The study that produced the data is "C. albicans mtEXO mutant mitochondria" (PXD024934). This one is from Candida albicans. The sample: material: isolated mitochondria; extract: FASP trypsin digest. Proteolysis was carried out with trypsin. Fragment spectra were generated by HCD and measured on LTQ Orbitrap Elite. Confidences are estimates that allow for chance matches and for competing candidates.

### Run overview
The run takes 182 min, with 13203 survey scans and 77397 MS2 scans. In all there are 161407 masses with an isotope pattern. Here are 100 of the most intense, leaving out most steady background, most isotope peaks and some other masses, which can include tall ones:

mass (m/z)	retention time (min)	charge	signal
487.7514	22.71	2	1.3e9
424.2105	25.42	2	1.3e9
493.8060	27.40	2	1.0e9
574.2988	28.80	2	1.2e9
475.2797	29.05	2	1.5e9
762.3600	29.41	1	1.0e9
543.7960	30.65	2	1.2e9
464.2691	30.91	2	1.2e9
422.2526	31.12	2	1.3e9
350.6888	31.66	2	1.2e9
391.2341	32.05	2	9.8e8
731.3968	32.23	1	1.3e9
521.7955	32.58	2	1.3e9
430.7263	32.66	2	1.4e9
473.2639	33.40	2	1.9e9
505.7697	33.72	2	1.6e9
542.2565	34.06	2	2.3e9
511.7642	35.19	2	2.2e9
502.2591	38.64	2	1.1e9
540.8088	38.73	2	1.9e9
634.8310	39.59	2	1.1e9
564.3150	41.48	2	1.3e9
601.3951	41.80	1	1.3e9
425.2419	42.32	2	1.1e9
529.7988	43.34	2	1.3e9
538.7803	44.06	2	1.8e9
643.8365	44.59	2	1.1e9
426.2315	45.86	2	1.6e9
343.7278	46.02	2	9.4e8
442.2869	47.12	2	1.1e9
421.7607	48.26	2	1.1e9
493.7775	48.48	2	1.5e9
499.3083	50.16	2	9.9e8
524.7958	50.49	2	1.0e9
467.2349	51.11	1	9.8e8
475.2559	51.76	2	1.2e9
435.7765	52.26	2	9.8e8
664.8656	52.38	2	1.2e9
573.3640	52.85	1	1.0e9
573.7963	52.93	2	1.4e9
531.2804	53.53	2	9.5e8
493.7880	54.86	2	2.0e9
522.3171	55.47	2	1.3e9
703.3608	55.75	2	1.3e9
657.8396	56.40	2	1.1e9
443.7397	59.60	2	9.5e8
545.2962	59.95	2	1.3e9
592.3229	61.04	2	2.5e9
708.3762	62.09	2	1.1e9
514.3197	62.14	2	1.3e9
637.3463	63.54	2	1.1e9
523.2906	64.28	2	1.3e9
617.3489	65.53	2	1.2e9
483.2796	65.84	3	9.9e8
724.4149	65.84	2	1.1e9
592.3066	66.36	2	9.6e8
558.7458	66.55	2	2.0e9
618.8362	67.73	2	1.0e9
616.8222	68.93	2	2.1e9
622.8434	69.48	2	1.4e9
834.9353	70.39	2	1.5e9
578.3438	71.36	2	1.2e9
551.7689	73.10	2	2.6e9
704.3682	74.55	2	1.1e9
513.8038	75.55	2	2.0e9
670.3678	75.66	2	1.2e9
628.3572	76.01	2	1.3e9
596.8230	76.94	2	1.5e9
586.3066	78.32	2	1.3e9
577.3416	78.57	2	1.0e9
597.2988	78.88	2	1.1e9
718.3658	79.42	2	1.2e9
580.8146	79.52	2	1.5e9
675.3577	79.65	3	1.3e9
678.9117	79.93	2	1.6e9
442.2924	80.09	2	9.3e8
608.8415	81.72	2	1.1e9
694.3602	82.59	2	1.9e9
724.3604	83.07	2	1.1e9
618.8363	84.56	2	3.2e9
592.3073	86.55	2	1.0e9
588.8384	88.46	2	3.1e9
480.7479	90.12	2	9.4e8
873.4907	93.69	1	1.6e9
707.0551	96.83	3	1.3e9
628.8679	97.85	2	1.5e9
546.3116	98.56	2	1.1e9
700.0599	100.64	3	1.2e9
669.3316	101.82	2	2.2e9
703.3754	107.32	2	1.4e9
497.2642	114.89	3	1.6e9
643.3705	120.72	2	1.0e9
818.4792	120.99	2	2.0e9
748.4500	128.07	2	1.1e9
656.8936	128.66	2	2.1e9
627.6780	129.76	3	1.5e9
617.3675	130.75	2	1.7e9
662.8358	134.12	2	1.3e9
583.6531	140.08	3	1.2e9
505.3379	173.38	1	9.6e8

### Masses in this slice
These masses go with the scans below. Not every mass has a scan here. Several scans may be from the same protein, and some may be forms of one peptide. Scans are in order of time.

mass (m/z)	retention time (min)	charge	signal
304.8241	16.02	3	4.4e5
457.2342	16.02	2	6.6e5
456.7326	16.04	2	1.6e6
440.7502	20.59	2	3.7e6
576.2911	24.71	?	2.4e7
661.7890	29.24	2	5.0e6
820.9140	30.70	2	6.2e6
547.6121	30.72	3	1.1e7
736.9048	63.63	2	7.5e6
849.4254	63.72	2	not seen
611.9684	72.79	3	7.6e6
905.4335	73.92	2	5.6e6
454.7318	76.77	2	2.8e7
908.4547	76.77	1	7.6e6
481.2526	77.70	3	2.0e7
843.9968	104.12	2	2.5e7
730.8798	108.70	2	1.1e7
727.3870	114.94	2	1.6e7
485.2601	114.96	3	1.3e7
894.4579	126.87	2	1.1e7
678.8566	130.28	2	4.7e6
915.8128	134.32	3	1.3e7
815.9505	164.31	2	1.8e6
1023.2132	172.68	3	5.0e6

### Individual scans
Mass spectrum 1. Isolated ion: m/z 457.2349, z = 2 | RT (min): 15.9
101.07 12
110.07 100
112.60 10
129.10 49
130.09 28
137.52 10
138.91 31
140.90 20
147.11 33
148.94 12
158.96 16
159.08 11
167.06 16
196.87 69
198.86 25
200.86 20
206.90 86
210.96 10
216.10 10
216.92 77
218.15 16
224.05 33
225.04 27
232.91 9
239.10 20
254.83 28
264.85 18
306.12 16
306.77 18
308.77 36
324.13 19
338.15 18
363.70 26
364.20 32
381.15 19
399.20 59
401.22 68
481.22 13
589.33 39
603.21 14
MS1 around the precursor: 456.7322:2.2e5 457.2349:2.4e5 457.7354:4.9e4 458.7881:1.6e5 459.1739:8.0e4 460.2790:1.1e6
Top hit: DAHGVSQAK isolated at M+1 - firm, 99%
Fragment assignments:
- 110.07: immonium H
- 129.10: y_1-18
- 589.33: y_6
- 147.11: y_1
- 364.20: y_7^2+ M+1
- 130.09: y_1-17
- 363.70: y_7^2+
- 381.15: b_4
- 324.13: b_3
- 218.15: y_2
- 306.12: b_3-18
- 101.07: immonium Q
- 159.08: a_2

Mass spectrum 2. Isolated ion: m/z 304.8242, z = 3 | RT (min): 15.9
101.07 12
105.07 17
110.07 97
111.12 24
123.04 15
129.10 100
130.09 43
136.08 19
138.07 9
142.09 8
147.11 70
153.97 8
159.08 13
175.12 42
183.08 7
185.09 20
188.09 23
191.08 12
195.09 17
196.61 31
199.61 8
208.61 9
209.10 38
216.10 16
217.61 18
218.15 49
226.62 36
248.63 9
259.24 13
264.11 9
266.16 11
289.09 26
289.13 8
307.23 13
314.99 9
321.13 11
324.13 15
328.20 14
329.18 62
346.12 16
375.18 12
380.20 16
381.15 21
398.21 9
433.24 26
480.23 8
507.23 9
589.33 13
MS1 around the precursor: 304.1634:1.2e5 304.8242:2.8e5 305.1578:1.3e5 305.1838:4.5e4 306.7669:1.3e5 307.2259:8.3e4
Top hit: DAHGVSQAK - firm, 99%
Fragment assignments:
- 129.10: y_1-18
- 110.07: immonium H
- 147.11: y_1
- 329.18: y_3-17
- 218.15: y_2
- 130.09: y_1-17
- 433.24: y_4
- 381.15: b_4
- 195.09: int. HG
- 216.10: int. SQ
- 324.13: b_3
- 328.20: y_3-18
- 589.33: y_6
- 159.08: a_2
- 191.08: b_4^2+
- 101.07: immonium Q
- 208.61: y_4-17^2+
- 480.23: b_5

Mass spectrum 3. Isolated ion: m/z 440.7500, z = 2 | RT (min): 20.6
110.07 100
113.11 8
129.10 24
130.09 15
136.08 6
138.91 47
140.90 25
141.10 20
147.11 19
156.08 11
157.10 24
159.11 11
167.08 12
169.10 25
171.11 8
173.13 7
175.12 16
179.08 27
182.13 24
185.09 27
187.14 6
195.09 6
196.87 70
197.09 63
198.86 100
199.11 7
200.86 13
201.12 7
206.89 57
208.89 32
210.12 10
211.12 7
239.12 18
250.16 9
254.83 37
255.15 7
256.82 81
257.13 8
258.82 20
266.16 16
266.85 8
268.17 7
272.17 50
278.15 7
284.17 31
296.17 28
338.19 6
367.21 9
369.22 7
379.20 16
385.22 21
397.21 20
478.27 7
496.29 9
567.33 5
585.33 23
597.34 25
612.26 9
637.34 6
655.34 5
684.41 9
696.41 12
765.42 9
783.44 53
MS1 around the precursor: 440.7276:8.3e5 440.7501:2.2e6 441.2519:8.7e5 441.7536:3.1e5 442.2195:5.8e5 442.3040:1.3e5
Top hit: PTPPPPFK - speculative, 30%
Fragment assignments:
- 783.44: y_7
- 129.10: y_1-18
- 585.33: y_5
- 147.11: y_1
- 130.09: y_1-17
- 765.42: y_7-18
- 171.11: a_2
- 268.17: a_3
- 199.11: b_2
- 278.15: b_3-18

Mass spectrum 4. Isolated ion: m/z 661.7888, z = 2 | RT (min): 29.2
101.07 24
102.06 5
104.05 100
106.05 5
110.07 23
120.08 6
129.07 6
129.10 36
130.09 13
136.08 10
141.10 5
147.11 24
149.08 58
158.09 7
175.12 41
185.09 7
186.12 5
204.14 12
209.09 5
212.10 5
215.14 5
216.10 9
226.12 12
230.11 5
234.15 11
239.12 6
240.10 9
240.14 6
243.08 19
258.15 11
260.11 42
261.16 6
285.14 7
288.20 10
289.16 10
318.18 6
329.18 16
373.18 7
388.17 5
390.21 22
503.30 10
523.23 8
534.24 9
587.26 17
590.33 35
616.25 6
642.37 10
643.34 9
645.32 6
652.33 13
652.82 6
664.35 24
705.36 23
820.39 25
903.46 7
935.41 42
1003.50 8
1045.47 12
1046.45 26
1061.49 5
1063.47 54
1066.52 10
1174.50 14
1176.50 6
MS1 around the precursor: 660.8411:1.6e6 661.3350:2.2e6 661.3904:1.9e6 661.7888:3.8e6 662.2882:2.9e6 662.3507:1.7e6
Top hit: MQQDDDSLTNR - firm, 99%
Fragment assignments:
- 104.05: immonium M
- 1063.47: y_9
- 260.11: b_2
- 935.41: y_8
- 175.12: y_1
- 590.33: y_5
- 1046.45: y_9-17
- 820.39: y_7
- 101.07: immonium Q
- 705.36: y_6
- 390.21: y_3
- 243.08: b_2-17
- 587.26: y_10-18^2+
- 329.18: int. LTN
- 1174.50: y_10-17
- 1045.47: y_9-18
- 503.30: y_4
- 289.16: y_2
- 216.10: int. TN
- 523.23: y_9-18^2+
- 373.18: y_3-17
- 158.09: y_1-17
- 215.14: int. LT
- 388.17: b_3

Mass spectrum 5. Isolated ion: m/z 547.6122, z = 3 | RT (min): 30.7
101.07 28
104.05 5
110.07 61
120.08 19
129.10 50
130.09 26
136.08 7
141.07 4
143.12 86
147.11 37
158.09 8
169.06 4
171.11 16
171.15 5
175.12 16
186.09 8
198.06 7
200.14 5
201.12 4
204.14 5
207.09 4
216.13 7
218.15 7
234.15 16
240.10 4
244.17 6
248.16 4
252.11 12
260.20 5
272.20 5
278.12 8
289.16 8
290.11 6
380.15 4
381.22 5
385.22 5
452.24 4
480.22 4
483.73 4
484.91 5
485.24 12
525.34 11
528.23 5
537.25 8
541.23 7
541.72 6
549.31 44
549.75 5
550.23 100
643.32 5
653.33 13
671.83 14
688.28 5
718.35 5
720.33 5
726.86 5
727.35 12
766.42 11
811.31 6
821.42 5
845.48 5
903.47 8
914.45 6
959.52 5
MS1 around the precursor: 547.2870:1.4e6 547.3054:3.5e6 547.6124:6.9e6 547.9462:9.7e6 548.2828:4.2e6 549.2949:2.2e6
Top hit: GIQGGTSHHLGTNFSK - firm, 99%
Fragment assignments:
- 143.12: a_2
- 110.07: immonium H
- 129.10: y_1-18
- 147.11: y_1
- 101.07: immonium Q
- 130.09: y_1-17
- 120.08: immonium F
- 171.11: b_2
- 234.15: y_2
- 671.83: y_13^2+
- 653.33: y_6
- 727.35: y_14-17^2+
- 766.42: y_7
- 903.47: y_8
- 158.09: int. QG-28
- 186.09: int. QG
- 216.13: y_2-18
- 726.86: y_14-18^2+
- 381.22: y_3
- 643.32: y_12^2+
- 452.24: y_8^2+

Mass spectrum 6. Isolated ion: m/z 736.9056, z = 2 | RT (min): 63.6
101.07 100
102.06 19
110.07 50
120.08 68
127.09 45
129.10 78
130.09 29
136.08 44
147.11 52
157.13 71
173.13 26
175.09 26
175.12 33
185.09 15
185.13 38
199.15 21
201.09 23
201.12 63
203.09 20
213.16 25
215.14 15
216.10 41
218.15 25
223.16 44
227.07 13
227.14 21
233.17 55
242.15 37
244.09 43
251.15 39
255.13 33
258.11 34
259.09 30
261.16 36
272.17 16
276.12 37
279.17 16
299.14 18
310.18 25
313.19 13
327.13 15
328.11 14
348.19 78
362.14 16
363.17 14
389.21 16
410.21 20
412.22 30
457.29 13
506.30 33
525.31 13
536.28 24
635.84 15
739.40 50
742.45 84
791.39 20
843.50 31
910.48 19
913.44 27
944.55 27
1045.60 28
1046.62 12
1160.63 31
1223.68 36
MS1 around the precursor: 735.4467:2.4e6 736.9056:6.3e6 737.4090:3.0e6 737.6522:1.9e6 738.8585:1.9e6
Top hit: ALQDTTTPSNLIAK - firm, 99%
Fragment assignments:
- 101.07: immonium Q
- 742.45: y_7
- 129.10: y_1-18
- 157.13: a_2
- 201.12: y_2-17
- 147.11: y_1
- 185.13: b_2
- 1160.63: y_11
- 843.50: y_8
- 412.22: int. PSNL
- 130.09: y_1-17
- 1045.60: y_10
- 944.55: y_9
- 218.15: y_2
- 299.14: int. PSN
- 635.84: y_12-18^2+
- 313.19: b_3
- 525.31: int. PSNLI

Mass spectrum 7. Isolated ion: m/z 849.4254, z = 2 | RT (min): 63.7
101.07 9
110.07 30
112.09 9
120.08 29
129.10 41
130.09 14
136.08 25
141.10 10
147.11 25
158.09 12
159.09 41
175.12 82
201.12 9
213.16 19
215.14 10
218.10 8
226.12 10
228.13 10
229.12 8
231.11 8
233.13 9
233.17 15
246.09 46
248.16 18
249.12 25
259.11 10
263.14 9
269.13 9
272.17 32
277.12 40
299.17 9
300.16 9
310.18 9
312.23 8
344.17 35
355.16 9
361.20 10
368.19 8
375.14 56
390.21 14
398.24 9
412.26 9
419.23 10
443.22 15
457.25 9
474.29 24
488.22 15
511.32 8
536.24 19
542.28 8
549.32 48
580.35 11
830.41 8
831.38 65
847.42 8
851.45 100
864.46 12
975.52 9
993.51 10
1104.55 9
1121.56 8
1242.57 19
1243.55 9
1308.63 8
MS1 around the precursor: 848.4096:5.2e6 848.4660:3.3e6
Top hit: EFLWQ[Deamidated]EGHTAHLTK - tentative, 55%; else EFLWQEGHTAHLTK isolated at M+1 - speculative, 35%
A deamidated peptide is hard to tell from a heavier isotope of the unmodified one.
Fragment assignments for the leading candidate:
- 159.09: immonium W
- 129.10: y_1-18
- 277.12: b_2
- 110.07: immonium H
- 120.08: immonium F
- 249.12: a_2
- 147.11: y_1
- 248.16: y_2
- 390.21: b_3
- 130.09: y_1-17
- 864.46: y_8
- 259.11: b_2-18
- 993.51: y_9
- 1104.55: y_10-18
- 1308.63: y_11

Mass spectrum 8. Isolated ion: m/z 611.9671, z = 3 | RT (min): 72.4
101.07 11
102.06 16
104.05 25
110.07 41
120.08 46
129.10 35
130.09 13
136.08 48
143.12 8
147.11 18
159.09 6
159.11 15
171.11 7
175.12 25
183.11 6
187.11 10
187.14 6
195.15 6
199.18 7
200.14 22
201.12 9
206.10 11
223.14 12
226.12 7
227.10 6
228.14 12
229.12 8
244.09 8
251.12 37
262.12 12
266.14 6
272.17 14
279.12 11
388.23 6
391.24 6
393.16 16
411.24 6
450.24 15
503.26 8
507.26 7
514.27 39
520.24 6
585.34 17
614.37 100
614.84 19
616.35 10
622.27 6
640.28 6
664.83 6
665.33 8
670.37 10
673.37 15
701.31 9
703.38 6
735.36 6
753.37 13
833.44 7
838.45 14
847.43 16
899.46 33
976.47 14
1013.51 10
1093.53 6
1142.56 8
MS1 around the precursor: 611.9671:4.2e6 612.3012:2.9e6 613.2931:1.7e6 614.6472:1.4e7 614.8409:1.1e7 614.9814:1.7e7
Top hit: MFNISVENPEGSEKPR - firm, 99%
Fragment assignments:
- 120.08: immonium F
- 251.12: a_2
- 899.46: y_8
- 104.05: immonium M
- 175.12: y_1
- 393.16: b_3
- 102.06: immonium E
- 673.37: y_6
- 450.24: y_8^2+
- 272.17: y_2
- 279.12: b_2
- 1013.51: y_9
- 616.35: y_5
- 1142.56: y_10
- 665.33: y_12^2+ M+1
- 507.26: y_9^2+
- 664.83: y_12^2+

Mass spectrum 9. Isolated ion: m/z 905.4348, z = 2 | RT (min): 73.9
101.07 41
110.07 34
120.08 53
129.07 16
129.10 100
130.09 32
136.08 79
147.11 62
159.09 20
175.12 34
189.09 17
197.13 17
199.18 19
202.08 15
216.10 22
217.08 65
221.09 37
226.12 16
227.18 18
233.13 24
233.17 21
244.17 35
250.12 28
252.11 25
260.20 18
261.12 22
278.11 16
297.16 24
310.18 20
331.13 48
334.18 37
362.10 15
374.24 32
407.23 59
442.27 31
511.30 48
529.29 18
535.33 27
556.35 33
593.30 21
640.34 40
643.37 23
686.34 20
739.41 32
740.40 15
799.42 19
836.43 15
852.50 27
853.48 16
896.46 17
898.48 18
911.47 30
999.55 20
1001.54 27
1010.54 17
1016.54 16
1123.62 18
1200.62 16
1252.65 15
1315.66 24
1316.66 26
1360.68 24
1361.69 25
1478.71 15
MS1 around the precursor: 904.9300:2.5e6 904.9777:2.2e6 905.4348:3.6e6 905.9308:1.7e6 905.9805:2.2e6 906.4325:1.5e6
Top hit: TDNYDSNFLVEHNIK isolated at M+1 - firm, 99%
Fragment assignments:
- 129.10: y_1-18
- 136.08: immonium Y
- 217.08: b_2
- 147.11: y_1
- 120.08: immonium F
- 511.30: y_4
- 331.13: b_3
- 640.34: y_5
- 110.07: immonium H
- 130.09: y_1-17
- 739.41: y_6
- 374.24: y_3
- 852.50: y_7
- 1316.66: y_11 M+1
- 1315.66: y_11
- 260.20: y_2
- 189.09: a_2

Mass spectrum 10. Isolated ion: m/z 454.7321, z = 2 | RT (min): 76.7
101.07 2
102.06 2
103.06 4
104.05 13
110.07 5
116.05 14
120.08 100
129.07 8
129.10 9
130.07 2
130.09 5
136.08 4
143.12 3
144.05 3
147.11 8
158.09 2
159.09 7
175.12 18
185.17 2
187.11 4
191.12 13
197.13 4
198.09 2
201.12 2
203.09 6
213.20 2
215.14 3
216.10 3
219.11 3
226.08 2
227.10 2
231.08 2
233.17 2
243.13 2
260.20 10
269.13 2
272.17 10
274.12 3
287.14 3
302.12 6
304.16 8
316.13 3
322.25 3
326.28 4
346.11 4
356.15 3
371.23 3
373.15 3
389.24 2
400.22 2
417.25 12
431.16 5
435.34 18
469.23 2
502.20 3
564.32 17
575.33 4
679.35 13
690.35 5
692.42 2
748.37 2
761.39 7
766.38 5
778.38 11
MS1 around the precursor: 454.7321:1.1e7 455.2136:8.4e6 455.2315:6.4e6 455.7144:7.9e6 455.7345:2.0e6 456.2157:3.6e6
Top hit: FADWELK - firm, 99%
Fragment assignments:
- 120.08: immonium F
- 191.12: a_2
- 260.20: y_2
- 129.10: y_1-18
- 147.11: y_1
- 761.39: y_6
- 159.09: immonium W
- 431.16: int. DWE
- 690.35: y_5
- 130.09: y_1-17
- 575.33: y_4
- 316.13: b_3-18
- 502.20: int. ADWE
- 219.11: b_2
- 371.23: y_3-18
- 373.15: int. ADW
- 102.06: immonium E
- 389.24: y_3

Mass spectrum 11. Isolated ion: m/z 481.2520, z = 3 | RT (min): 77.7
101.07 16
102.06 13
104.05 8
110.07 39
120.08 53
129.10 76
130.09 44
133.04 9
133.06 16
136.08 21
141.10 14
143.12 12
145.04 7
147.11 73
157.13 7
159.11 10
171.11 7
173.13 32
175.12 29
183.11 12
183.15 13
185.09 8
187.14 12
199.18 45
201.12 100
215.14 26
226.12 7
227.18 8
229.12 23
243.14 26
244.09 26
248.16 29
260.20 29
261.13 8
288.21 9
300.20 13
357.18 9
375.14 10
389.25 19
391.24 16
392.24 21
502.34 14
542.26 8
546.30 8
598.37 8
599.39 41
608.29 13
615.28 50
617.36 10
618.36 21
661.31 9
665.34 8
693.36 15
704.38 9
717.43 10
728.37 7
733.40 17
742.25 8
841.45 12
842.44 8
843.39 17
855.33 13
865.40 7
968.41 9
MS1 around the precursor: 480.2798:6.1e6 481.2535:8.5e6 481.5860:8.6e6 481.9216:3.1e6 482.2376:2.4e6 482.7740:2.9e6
Top hit: LLDQMHDDLLTK - firm, 99%
Fragment assignments:
- 129.10: y_1-18
- 147.11: y_1
- 199.18: a_2
- 130.09: y_1-17
- 110.07: immonium H
- 248.16: y_2
- 101.07: immonium Q
- 608.29: y_10^2+
- 841.45: y_7
- 375.14: int. DQM
- 968.41: b_8
- 704.38: y_6
- 357.18: int. LDQ
- 104.05: immonium M
- 542.26: y_9-17^2+
- 227.18: b_2

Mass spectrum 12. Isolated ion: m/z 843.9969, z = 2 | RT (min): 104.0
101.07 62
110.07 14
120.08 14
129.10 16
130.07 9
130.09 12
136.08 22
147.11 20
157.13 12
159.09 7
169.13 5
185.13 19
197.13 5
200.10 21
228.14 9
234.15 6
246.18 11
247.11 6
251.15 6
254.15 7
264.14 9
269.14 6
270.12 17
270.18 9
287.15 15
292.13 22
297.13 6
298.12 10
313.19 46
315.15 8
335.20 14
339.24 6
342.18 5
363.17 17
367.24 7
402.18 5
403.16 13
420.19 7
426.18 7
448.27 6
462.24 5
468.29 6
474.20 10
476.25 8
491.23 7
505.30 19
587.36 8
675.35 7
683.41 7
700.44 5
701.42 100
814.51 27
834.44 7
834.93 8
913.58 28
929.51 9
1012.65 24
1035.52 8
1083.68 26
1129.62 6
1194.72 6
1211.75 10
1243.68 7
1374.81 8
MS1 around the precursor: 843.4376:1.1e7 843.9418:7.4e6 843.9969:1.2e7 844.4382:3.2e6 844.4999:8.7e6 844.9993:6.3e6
Top hit: IAQYQAVVIPVGLTSK - firm, 99%
Fragment assignments:
- 701.42: y_7
- 101.07: immonium Q
- 313.19: b_3
- 913.58: y_9
- 814.51: y_8
- 1083.68: y_11
- 1012.65: y_10
- 136.08: immonium Y
- 292.13: int. QY
- 200.10: int. AQ
- 147.11: y_1
- 185.13: b_2
- 505.30: y_5
- 363.17: int. AQY
- 129.10: y_1-18
- 335.20: y_3
- 130.09: y_1-17
- 157.13: a_2
- 1211.75: y_12
- 264.14: int. QY-28
- 270.18: int. AVV
- 476.25: b_4
- 1374.81: y_13
- 367.24: int. IPVG
- 254.15: int. PVG
- 420.19: int. QYQ
- 491.23: int. AQYQ
- 683.41: y_7-18
- 675.35: b_6
- 1194.72: y_12-17
- 234.15: y_2
- 468.29: int. PVGLT
- 169.13: int. PV-28
- 462.24: int. YQAV
- 197.13: int. PV

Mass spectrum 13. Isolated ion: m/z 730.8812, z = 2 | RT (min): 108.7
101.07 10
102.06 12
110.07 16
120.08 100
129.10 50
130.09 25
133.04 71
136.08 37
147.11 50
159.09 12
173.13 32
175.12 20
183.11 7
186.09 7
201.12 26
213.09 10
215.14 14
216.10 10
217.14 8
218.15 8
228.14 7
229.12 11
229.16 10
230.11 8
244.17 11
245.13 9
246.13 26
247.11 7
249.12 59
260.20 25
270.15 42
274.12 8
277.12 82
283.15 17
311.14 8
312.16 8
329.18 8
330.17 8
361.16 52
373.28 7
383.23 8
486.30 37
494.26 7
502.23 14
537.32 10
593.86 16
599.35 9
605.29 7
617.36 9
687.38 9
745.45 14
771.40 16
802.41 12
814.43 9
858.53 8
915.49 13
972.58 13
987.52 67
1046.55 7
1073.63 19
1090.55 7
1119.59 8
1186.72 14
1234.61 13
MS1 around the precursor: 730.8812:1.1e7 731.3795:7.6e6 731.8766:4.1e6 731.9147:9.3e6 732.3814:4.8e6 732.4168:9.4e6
Top hit: SLC[Carbamidomethyl]IPFEQPELK - firm, 99%
Fragment assignments:
- 120.08: immonium F
- 133.04: immonium C(cam)
- 987.52: y_8
- 361.16: b_3
- 147.11: y_1
- 129.10: y_1-18
- 486.30: y_4
- 173.13: a_2
- 201.12: b_2
- 130.09: y_1-17
- 260.20: y_2
- 502.23: int. PFEQ
- 102.06: immonium E
- 101.07: immonium Q
- 183.11: b_2-18
- 494.26: y_8^2+

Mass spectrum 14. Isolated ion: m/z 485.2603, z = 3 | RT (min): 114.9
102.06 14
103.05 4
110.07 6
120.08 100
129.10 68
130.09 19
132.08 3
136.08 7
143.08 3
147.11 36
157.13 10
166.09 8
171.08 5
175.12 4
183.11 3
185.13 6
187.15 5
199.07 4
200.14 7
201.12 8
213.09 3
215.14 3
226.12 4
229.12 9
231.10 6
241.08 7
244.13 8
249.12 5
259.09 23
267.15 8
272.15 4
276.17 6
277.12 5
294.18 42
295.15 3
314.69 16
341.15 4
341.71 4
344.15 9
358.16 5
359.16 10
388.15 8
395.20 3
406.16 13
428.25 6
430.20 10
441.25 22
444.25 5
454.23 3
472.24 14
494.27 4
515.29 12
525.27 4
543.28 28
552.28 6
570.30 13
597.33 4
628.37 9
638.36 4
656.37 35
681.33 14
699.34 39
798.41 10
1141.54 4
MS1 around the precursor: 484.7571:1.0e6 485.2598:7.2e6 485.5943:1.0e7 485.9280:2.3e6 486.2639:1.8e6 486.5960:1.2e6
Top hit: LAKDDLVEEFFK - firm, 99%
Fragment assignments:
- 120.08: immonium F
- 129.10: y_1-18
- 294.18: y_2
- 699.34: y_5
- 147.11: y_1
- 656.37: b_6
- 543.28: b_5
- 259.09: int. EE
- 441.25: y_3
- 130.09: y_1-17
- 102.06: immonium E
- 472.24: int. KDDL
- 681.33: y_5-18
- 570.30: y_4
- 406.16: int. EEF
- 515.29: a_5
- 359.16: int. KDD
- 157.13: a_2
- 798.41: y_6
- 430.20: int. AKDD
- 229.12: int. DL
- 344.15: int. DDL
- 628.37: a_6
- 267.15: int. FF-28
- 244.13: int. KD
- 201.12: int. DL-28
- 388.15: int. EEF-18
- 200.14: int. AK
- 241.08: int. EE-18
- 276.17: y_2-18
- 428.25: b_4
- 231.10: int. EE-28
- 185.13: b_2
- 552.28: y_4-18
- 249.12: int. EF-28
- 277.12: int. EF
- 358.16: int. VEE
- 525.27: b_5-18
- 638.36: b_6-18
- 1141.54: y_9
- 295.15: int. FF

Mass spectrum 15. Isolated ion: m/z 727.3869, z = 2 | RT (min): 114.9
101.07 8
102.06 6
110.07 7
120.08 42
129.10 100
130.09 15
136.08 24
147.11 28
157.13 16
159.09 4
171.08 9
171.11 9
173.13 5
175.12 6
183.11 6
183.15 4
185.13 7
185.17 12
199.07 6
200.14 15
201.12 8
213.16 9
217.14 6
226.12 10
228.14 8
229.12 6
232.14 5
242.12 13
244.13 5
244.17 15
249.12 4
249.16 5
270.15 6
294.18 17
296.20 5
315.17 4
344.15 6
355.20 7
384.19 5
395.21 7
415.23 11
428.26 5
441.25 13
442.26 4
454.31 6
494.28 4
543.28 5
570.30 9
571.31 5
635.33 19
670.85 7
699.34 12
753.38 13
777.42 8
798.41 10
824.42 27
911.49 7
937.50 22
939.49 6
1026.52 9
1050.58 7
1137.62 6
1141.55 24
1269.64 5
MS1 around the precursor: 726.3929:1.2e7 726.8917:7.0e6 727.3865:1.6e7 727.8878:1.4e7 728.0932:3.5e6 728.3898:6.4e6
Same neutral mass as scan 14, in a different charge state and at about the same time. The peaks in common include scan 14's b_5, y_1, y_2, y_3, y_4, y_5, y_6 and y_9.
Top hit: LAKDDLVEEFFK - firm, 99%
Fragment assignments:
- 129.10: y_1-18
- 120.08: immonium F
- 147.11: y_1
- 1141.55: y_9
- 635.33: y_10^2+
- 294.18: y_2
- 157.13: a_2
- 130.09: y_1-17
- 441.25: y_3
- 699.34: y_5
- 798.41: y_6
- 1026.52: y_8
- 570.30: y_4
- 911.49: y_7
- 185.13: b_2
- 670.85: y_11^2+
- 344.15: int. DDL
- 102.06: immonium E
- 1269.64: y_10
- 428.26: b_4
- 543.28: b_5
- 296.20: b_3-17
Probable second peptide in the scan: LGGSSLLAC[Carbamidomethyl]VVYGR, charge 2, m/z 726.39; its peaks: b_2 171.11, y_1 175.12, b_3 228.14, y_2 232.14, b_4 315.17, y_3 395.21, y_4 494.28, y_6 753.38, y_7 824.42, y_8 937.50, y_9 1050.58

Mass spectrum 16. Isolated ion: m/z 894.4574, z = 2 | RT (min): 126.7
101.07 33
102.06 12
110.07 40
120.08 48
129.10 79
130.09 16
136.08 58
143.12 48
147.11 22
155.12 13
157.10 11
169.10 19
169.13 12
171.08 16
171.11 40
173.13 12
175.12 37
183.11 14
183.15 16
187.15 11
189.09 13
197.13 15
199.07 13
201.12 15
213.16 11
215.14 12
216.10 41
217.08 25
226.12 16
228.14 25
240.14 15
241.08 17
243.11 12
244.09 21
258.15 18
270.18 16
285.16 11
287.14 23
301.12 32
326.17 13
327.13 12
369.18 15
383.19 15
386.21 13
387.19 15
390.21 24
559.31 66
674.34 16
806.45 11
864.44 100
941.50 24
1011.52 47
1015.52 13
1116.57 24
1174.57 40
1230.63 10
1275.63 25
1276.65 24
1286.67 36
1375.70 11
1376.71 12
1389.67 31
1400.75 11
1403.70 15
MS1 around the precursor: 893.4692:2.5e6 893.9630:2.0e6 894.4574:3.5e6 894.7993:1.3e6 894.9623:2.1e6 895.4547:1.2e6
Top hit: LGVQNTYFPMFVSQR isolated at M+1 - firm, 99%
Fragment assignments:
- 864.44: y_7
- 136.08: immonium Y
- 143.12: a_2
- 120.08: immonium F
- 1011.52: y_8
- 1174.57: y_9
- 171.11: b_2
- 175.12: y_1
- 101.07: immonium Q
- 1389.67: y_11
- 1275.63: y_10
- 390.21: y_3
- 270.18: b_3
- 285.16: int. GVQ

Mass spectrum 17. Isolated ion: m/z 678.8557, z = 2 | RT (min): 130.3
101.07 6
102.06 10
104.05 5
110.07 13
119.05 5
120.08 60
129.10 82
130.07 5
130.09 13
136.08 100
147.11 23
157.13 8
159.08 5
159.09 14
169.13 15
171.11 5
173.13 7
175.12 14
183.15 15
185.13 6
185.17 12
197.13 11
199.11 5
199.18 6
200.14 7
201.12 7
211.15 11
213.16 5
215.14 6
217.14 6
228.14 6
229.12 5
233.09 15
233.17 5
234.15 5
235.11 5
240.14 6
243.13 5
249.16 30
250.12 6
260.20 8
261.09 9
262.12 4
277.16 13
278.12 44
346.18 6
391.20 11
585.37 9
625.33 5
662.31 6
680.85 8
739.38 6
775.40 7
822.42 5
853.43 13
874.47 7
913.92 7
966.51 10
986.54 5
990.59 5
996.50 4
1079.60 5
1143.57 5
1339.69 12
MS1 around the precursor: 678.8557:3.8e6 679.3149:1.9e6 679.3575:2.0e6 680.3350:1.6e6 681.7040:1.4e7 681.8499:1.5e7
Top hit: YNLLNSFNMIK - firm, 99%
Fragment assignments:
- 136.08: immonium Y
- 129.10: y_1-18
- 120.08: immonium F
- 278.12: b_2
- 147.11: y_1
- 130.09: y_1-17
- 853.43: y_7
- 391.20: b_3
- 966.51: y_8
- 261.09: b_2-17
- 260.20: y_2
- 739.38: y_6
- 250.12: a_2
- 1079.60: y_9
- 104.05: immonium M

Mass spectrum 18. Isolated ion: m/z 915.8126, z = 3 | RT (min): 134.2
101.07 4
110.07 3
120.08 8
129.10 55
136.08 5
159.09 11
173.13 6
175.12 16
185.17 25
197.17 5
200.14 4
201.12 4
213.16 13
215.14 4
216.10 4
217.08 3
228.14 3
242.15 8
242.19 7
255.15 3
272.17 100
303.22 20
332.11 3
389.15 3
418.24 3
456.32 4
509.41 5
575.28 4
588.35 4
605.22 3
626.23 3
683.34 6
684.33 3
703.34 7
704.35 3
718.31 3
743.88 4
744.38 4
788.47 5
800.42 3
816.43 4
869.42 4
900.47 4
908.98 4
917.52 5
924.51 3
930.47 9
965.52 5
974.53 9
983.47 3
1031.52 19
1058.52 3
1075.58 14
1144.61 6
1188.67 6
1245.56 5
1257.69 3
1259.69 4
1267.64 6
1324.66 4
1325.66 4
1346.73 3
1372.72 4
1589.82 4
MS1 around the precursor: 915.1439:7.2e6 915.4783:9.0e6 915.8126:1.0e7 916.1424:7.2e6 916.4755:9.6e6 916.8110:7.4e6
Top hit: unknown

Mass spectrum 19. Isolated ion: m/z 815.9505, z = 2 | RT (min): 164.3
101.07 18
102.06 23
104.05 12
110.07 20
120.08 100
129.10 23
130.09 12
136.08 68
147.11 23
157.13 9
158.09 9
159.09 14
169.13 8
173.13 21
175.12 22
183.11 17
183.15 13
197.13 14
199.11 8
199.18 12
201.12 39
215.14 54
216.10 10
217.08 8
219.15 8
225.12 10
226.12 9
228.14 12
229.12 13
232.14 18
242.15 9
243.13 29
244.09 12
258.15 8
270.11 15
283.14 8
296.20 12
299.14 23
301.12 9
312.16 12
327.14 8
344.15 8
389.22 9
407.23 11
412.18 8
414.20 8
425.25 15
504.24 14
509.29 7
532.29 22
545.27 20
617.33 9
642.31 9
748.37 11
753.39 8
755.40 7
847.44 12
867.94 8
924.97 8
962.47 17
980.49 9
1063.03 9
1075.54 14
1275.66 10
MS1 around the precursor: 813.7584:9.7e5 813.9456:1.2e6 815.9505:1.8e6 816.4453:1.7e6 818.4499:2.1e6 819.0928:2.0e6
Top hit: EILSLIDVMLDNQK - good, 90%
Fragment assignments:
- 215.14: a_2
- 243.13: b_2
- 147.11: y_1
- 102.06: a_1
- 129.10: y_1-18
- 101.07: immonium Q
- 962.47: y_8
- 425.25: b_4-18
- 1075.54: y_9
- 504.24: y_4
- 847.44: y_7
- 104.05: immonium M
- 130.09: y_1-17
- 748.37: y_6
- 1275.66: y_11
- 225.12: b_2-18
- 389.22: y_3
- 617.33: y_5
- 258.15: y_2-17

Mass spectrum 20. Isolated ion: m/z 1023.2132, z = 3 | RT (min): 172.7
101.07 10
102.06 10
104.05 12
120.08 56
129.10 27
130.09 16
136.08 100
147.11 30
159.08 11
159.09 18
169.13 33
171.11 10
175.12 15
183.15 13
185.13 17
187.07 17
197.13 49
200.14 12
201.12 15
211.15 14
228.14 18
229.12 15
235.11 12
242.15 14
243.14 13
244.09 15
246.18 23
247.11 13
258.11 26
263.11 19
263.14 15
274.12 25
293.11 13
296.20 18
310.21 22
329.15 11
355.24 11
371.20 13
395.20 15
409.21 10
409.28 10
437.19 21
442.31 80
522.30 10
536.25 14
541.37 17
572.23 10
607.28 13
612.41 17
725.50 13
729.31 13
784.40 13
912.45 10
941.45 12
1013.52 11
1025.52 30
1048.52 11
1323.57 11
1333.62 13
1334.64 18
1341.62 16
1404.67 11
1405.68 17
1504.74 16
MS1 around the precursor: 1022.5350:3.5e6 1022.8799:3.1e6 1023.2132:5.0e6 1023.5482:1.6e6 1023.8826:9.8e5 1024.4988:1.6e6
Top hit: DAAANEVLQILDYYAGVYEELLAVPVVK isolated at M+2 - good, 90%
Fragment assignments:
- 136.08: immonium Y
- 442.31: y_4
- 1025.52: b_10
- 147.11: y_1
- 129.10: y_1-18
- 258.11: b_3
- 246.18: y_2
- 296.20: int. VPV
- 228.14: int. AGV
- 541.37: y_5
- 187.07: b_2
- 612.41: y_6
- 130.09: y_1-17
- 725.50: y_7
- 355.24: int. LQI
- 329.15: b_4
- 159.08: a_2
- 101.07: immonium Q
- 912.45: b_9
- 102.06: immonium E
- 572.23: b_6

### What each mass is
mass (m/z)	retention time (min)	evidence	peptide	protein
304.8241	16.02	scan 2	DAHGVSQAK	RPS13
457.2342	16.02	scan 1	DAHGVSQAK isolated at M+1	RPS13
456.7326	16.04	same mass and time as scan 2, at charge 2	DAHGVSQAK	RPS13
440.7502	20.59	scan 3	PTPPPPFK (only a guess)	-
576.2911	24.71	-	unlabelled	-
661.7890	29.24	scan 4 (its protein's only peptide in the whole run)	MQQDDDSLTNR	GPI13 (rests on one peptide)
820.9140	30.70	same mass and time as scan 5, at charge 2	GIQGGTSHHLGTNFSK	proline--tRNA ligase (Q59R20)
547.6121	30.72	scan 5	GIQGGTSHHLGTNFSK	proline--tRNA ligase (Q59R20)
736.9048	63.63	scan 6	ALQDTTTPSNLIAK	proline--tRNA ligase (Q59R20)
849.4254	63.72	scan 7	EFLWQ[Deamidated]EGHTAHLTK (uncertain)	proline--tRNA ligase (Q59R20)
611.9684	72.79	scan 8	MFNISVENPEGSEKPR	proline--tRNA ligase (Q59R20)
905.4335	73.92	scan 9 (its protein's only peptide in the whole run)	TDNYDSNFLVEHNIK isolated at M+1	Tyrosine-protein phosphatase domain-containing protein (Q5APE1) (rests on one peptide)
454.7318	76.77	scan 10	FADWELK	proline--tRNA ligase (Q59R20)
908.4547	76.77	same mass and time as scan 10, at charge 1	FADWELK	proline--tRNA ligase (Q59R20)
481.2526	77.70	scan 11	LLDQMHDDLLTK	proline--tRNA ligase (Q59R20)
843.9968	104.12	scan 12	IAQYQAVVIPVGLTSK	proline--tRNA ligase (Q59R20)
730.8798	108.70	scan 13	SLC[Carbamidomethyl]IPFEQPELK	proline--tRNA ligase (Q59R20)
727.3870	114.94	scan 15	LAKDDLVEEFFK	proline--tRNA ligase (Q59R20)
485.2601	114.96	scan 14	LAKDDLVEEFFK	proline--tRNA ligase (Q59R20)
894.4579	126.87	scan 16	LGVQNTYFPMFVSQR isolated at M+1	proline--tRNA ligase (Q59R20)
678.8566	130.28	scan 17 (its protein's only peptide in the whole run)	YNLLNSFNMIK	Tyrosine-protein phosphatase domain-containing protein (Q5APE1) (rests on one peptide)
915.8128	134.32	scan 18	unlabelled	-
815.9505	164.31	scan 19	EILSLIDVMLDNQK	MNE1
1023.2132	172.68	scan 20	DAAANEVLQILDYYAGVYEELLAVPVVK isolated at M+2	proline--tRNA ligase (Q59R20)

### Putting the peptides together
- Scans 5, 6, 7, 8, 10, 11, 12, 13, 14, 15, 16 and 20: 11 peptides of proline--tRNA ligase (CAALFM_C703660CA, Q59R20). These scans cover residues 48-61, 70-81, 245-259, 340-381, 409-440, 474-489, 530-536, 579-590 and 658-669 of its 691 residues.
- Scans 9 and 17: 2 peptides of Tyrosine-protein phosphatase domain-containing protein (CAALFM_C109610WA, Q5APE1). These scans cover residues 45-59 and 202-212 of its 272 residues.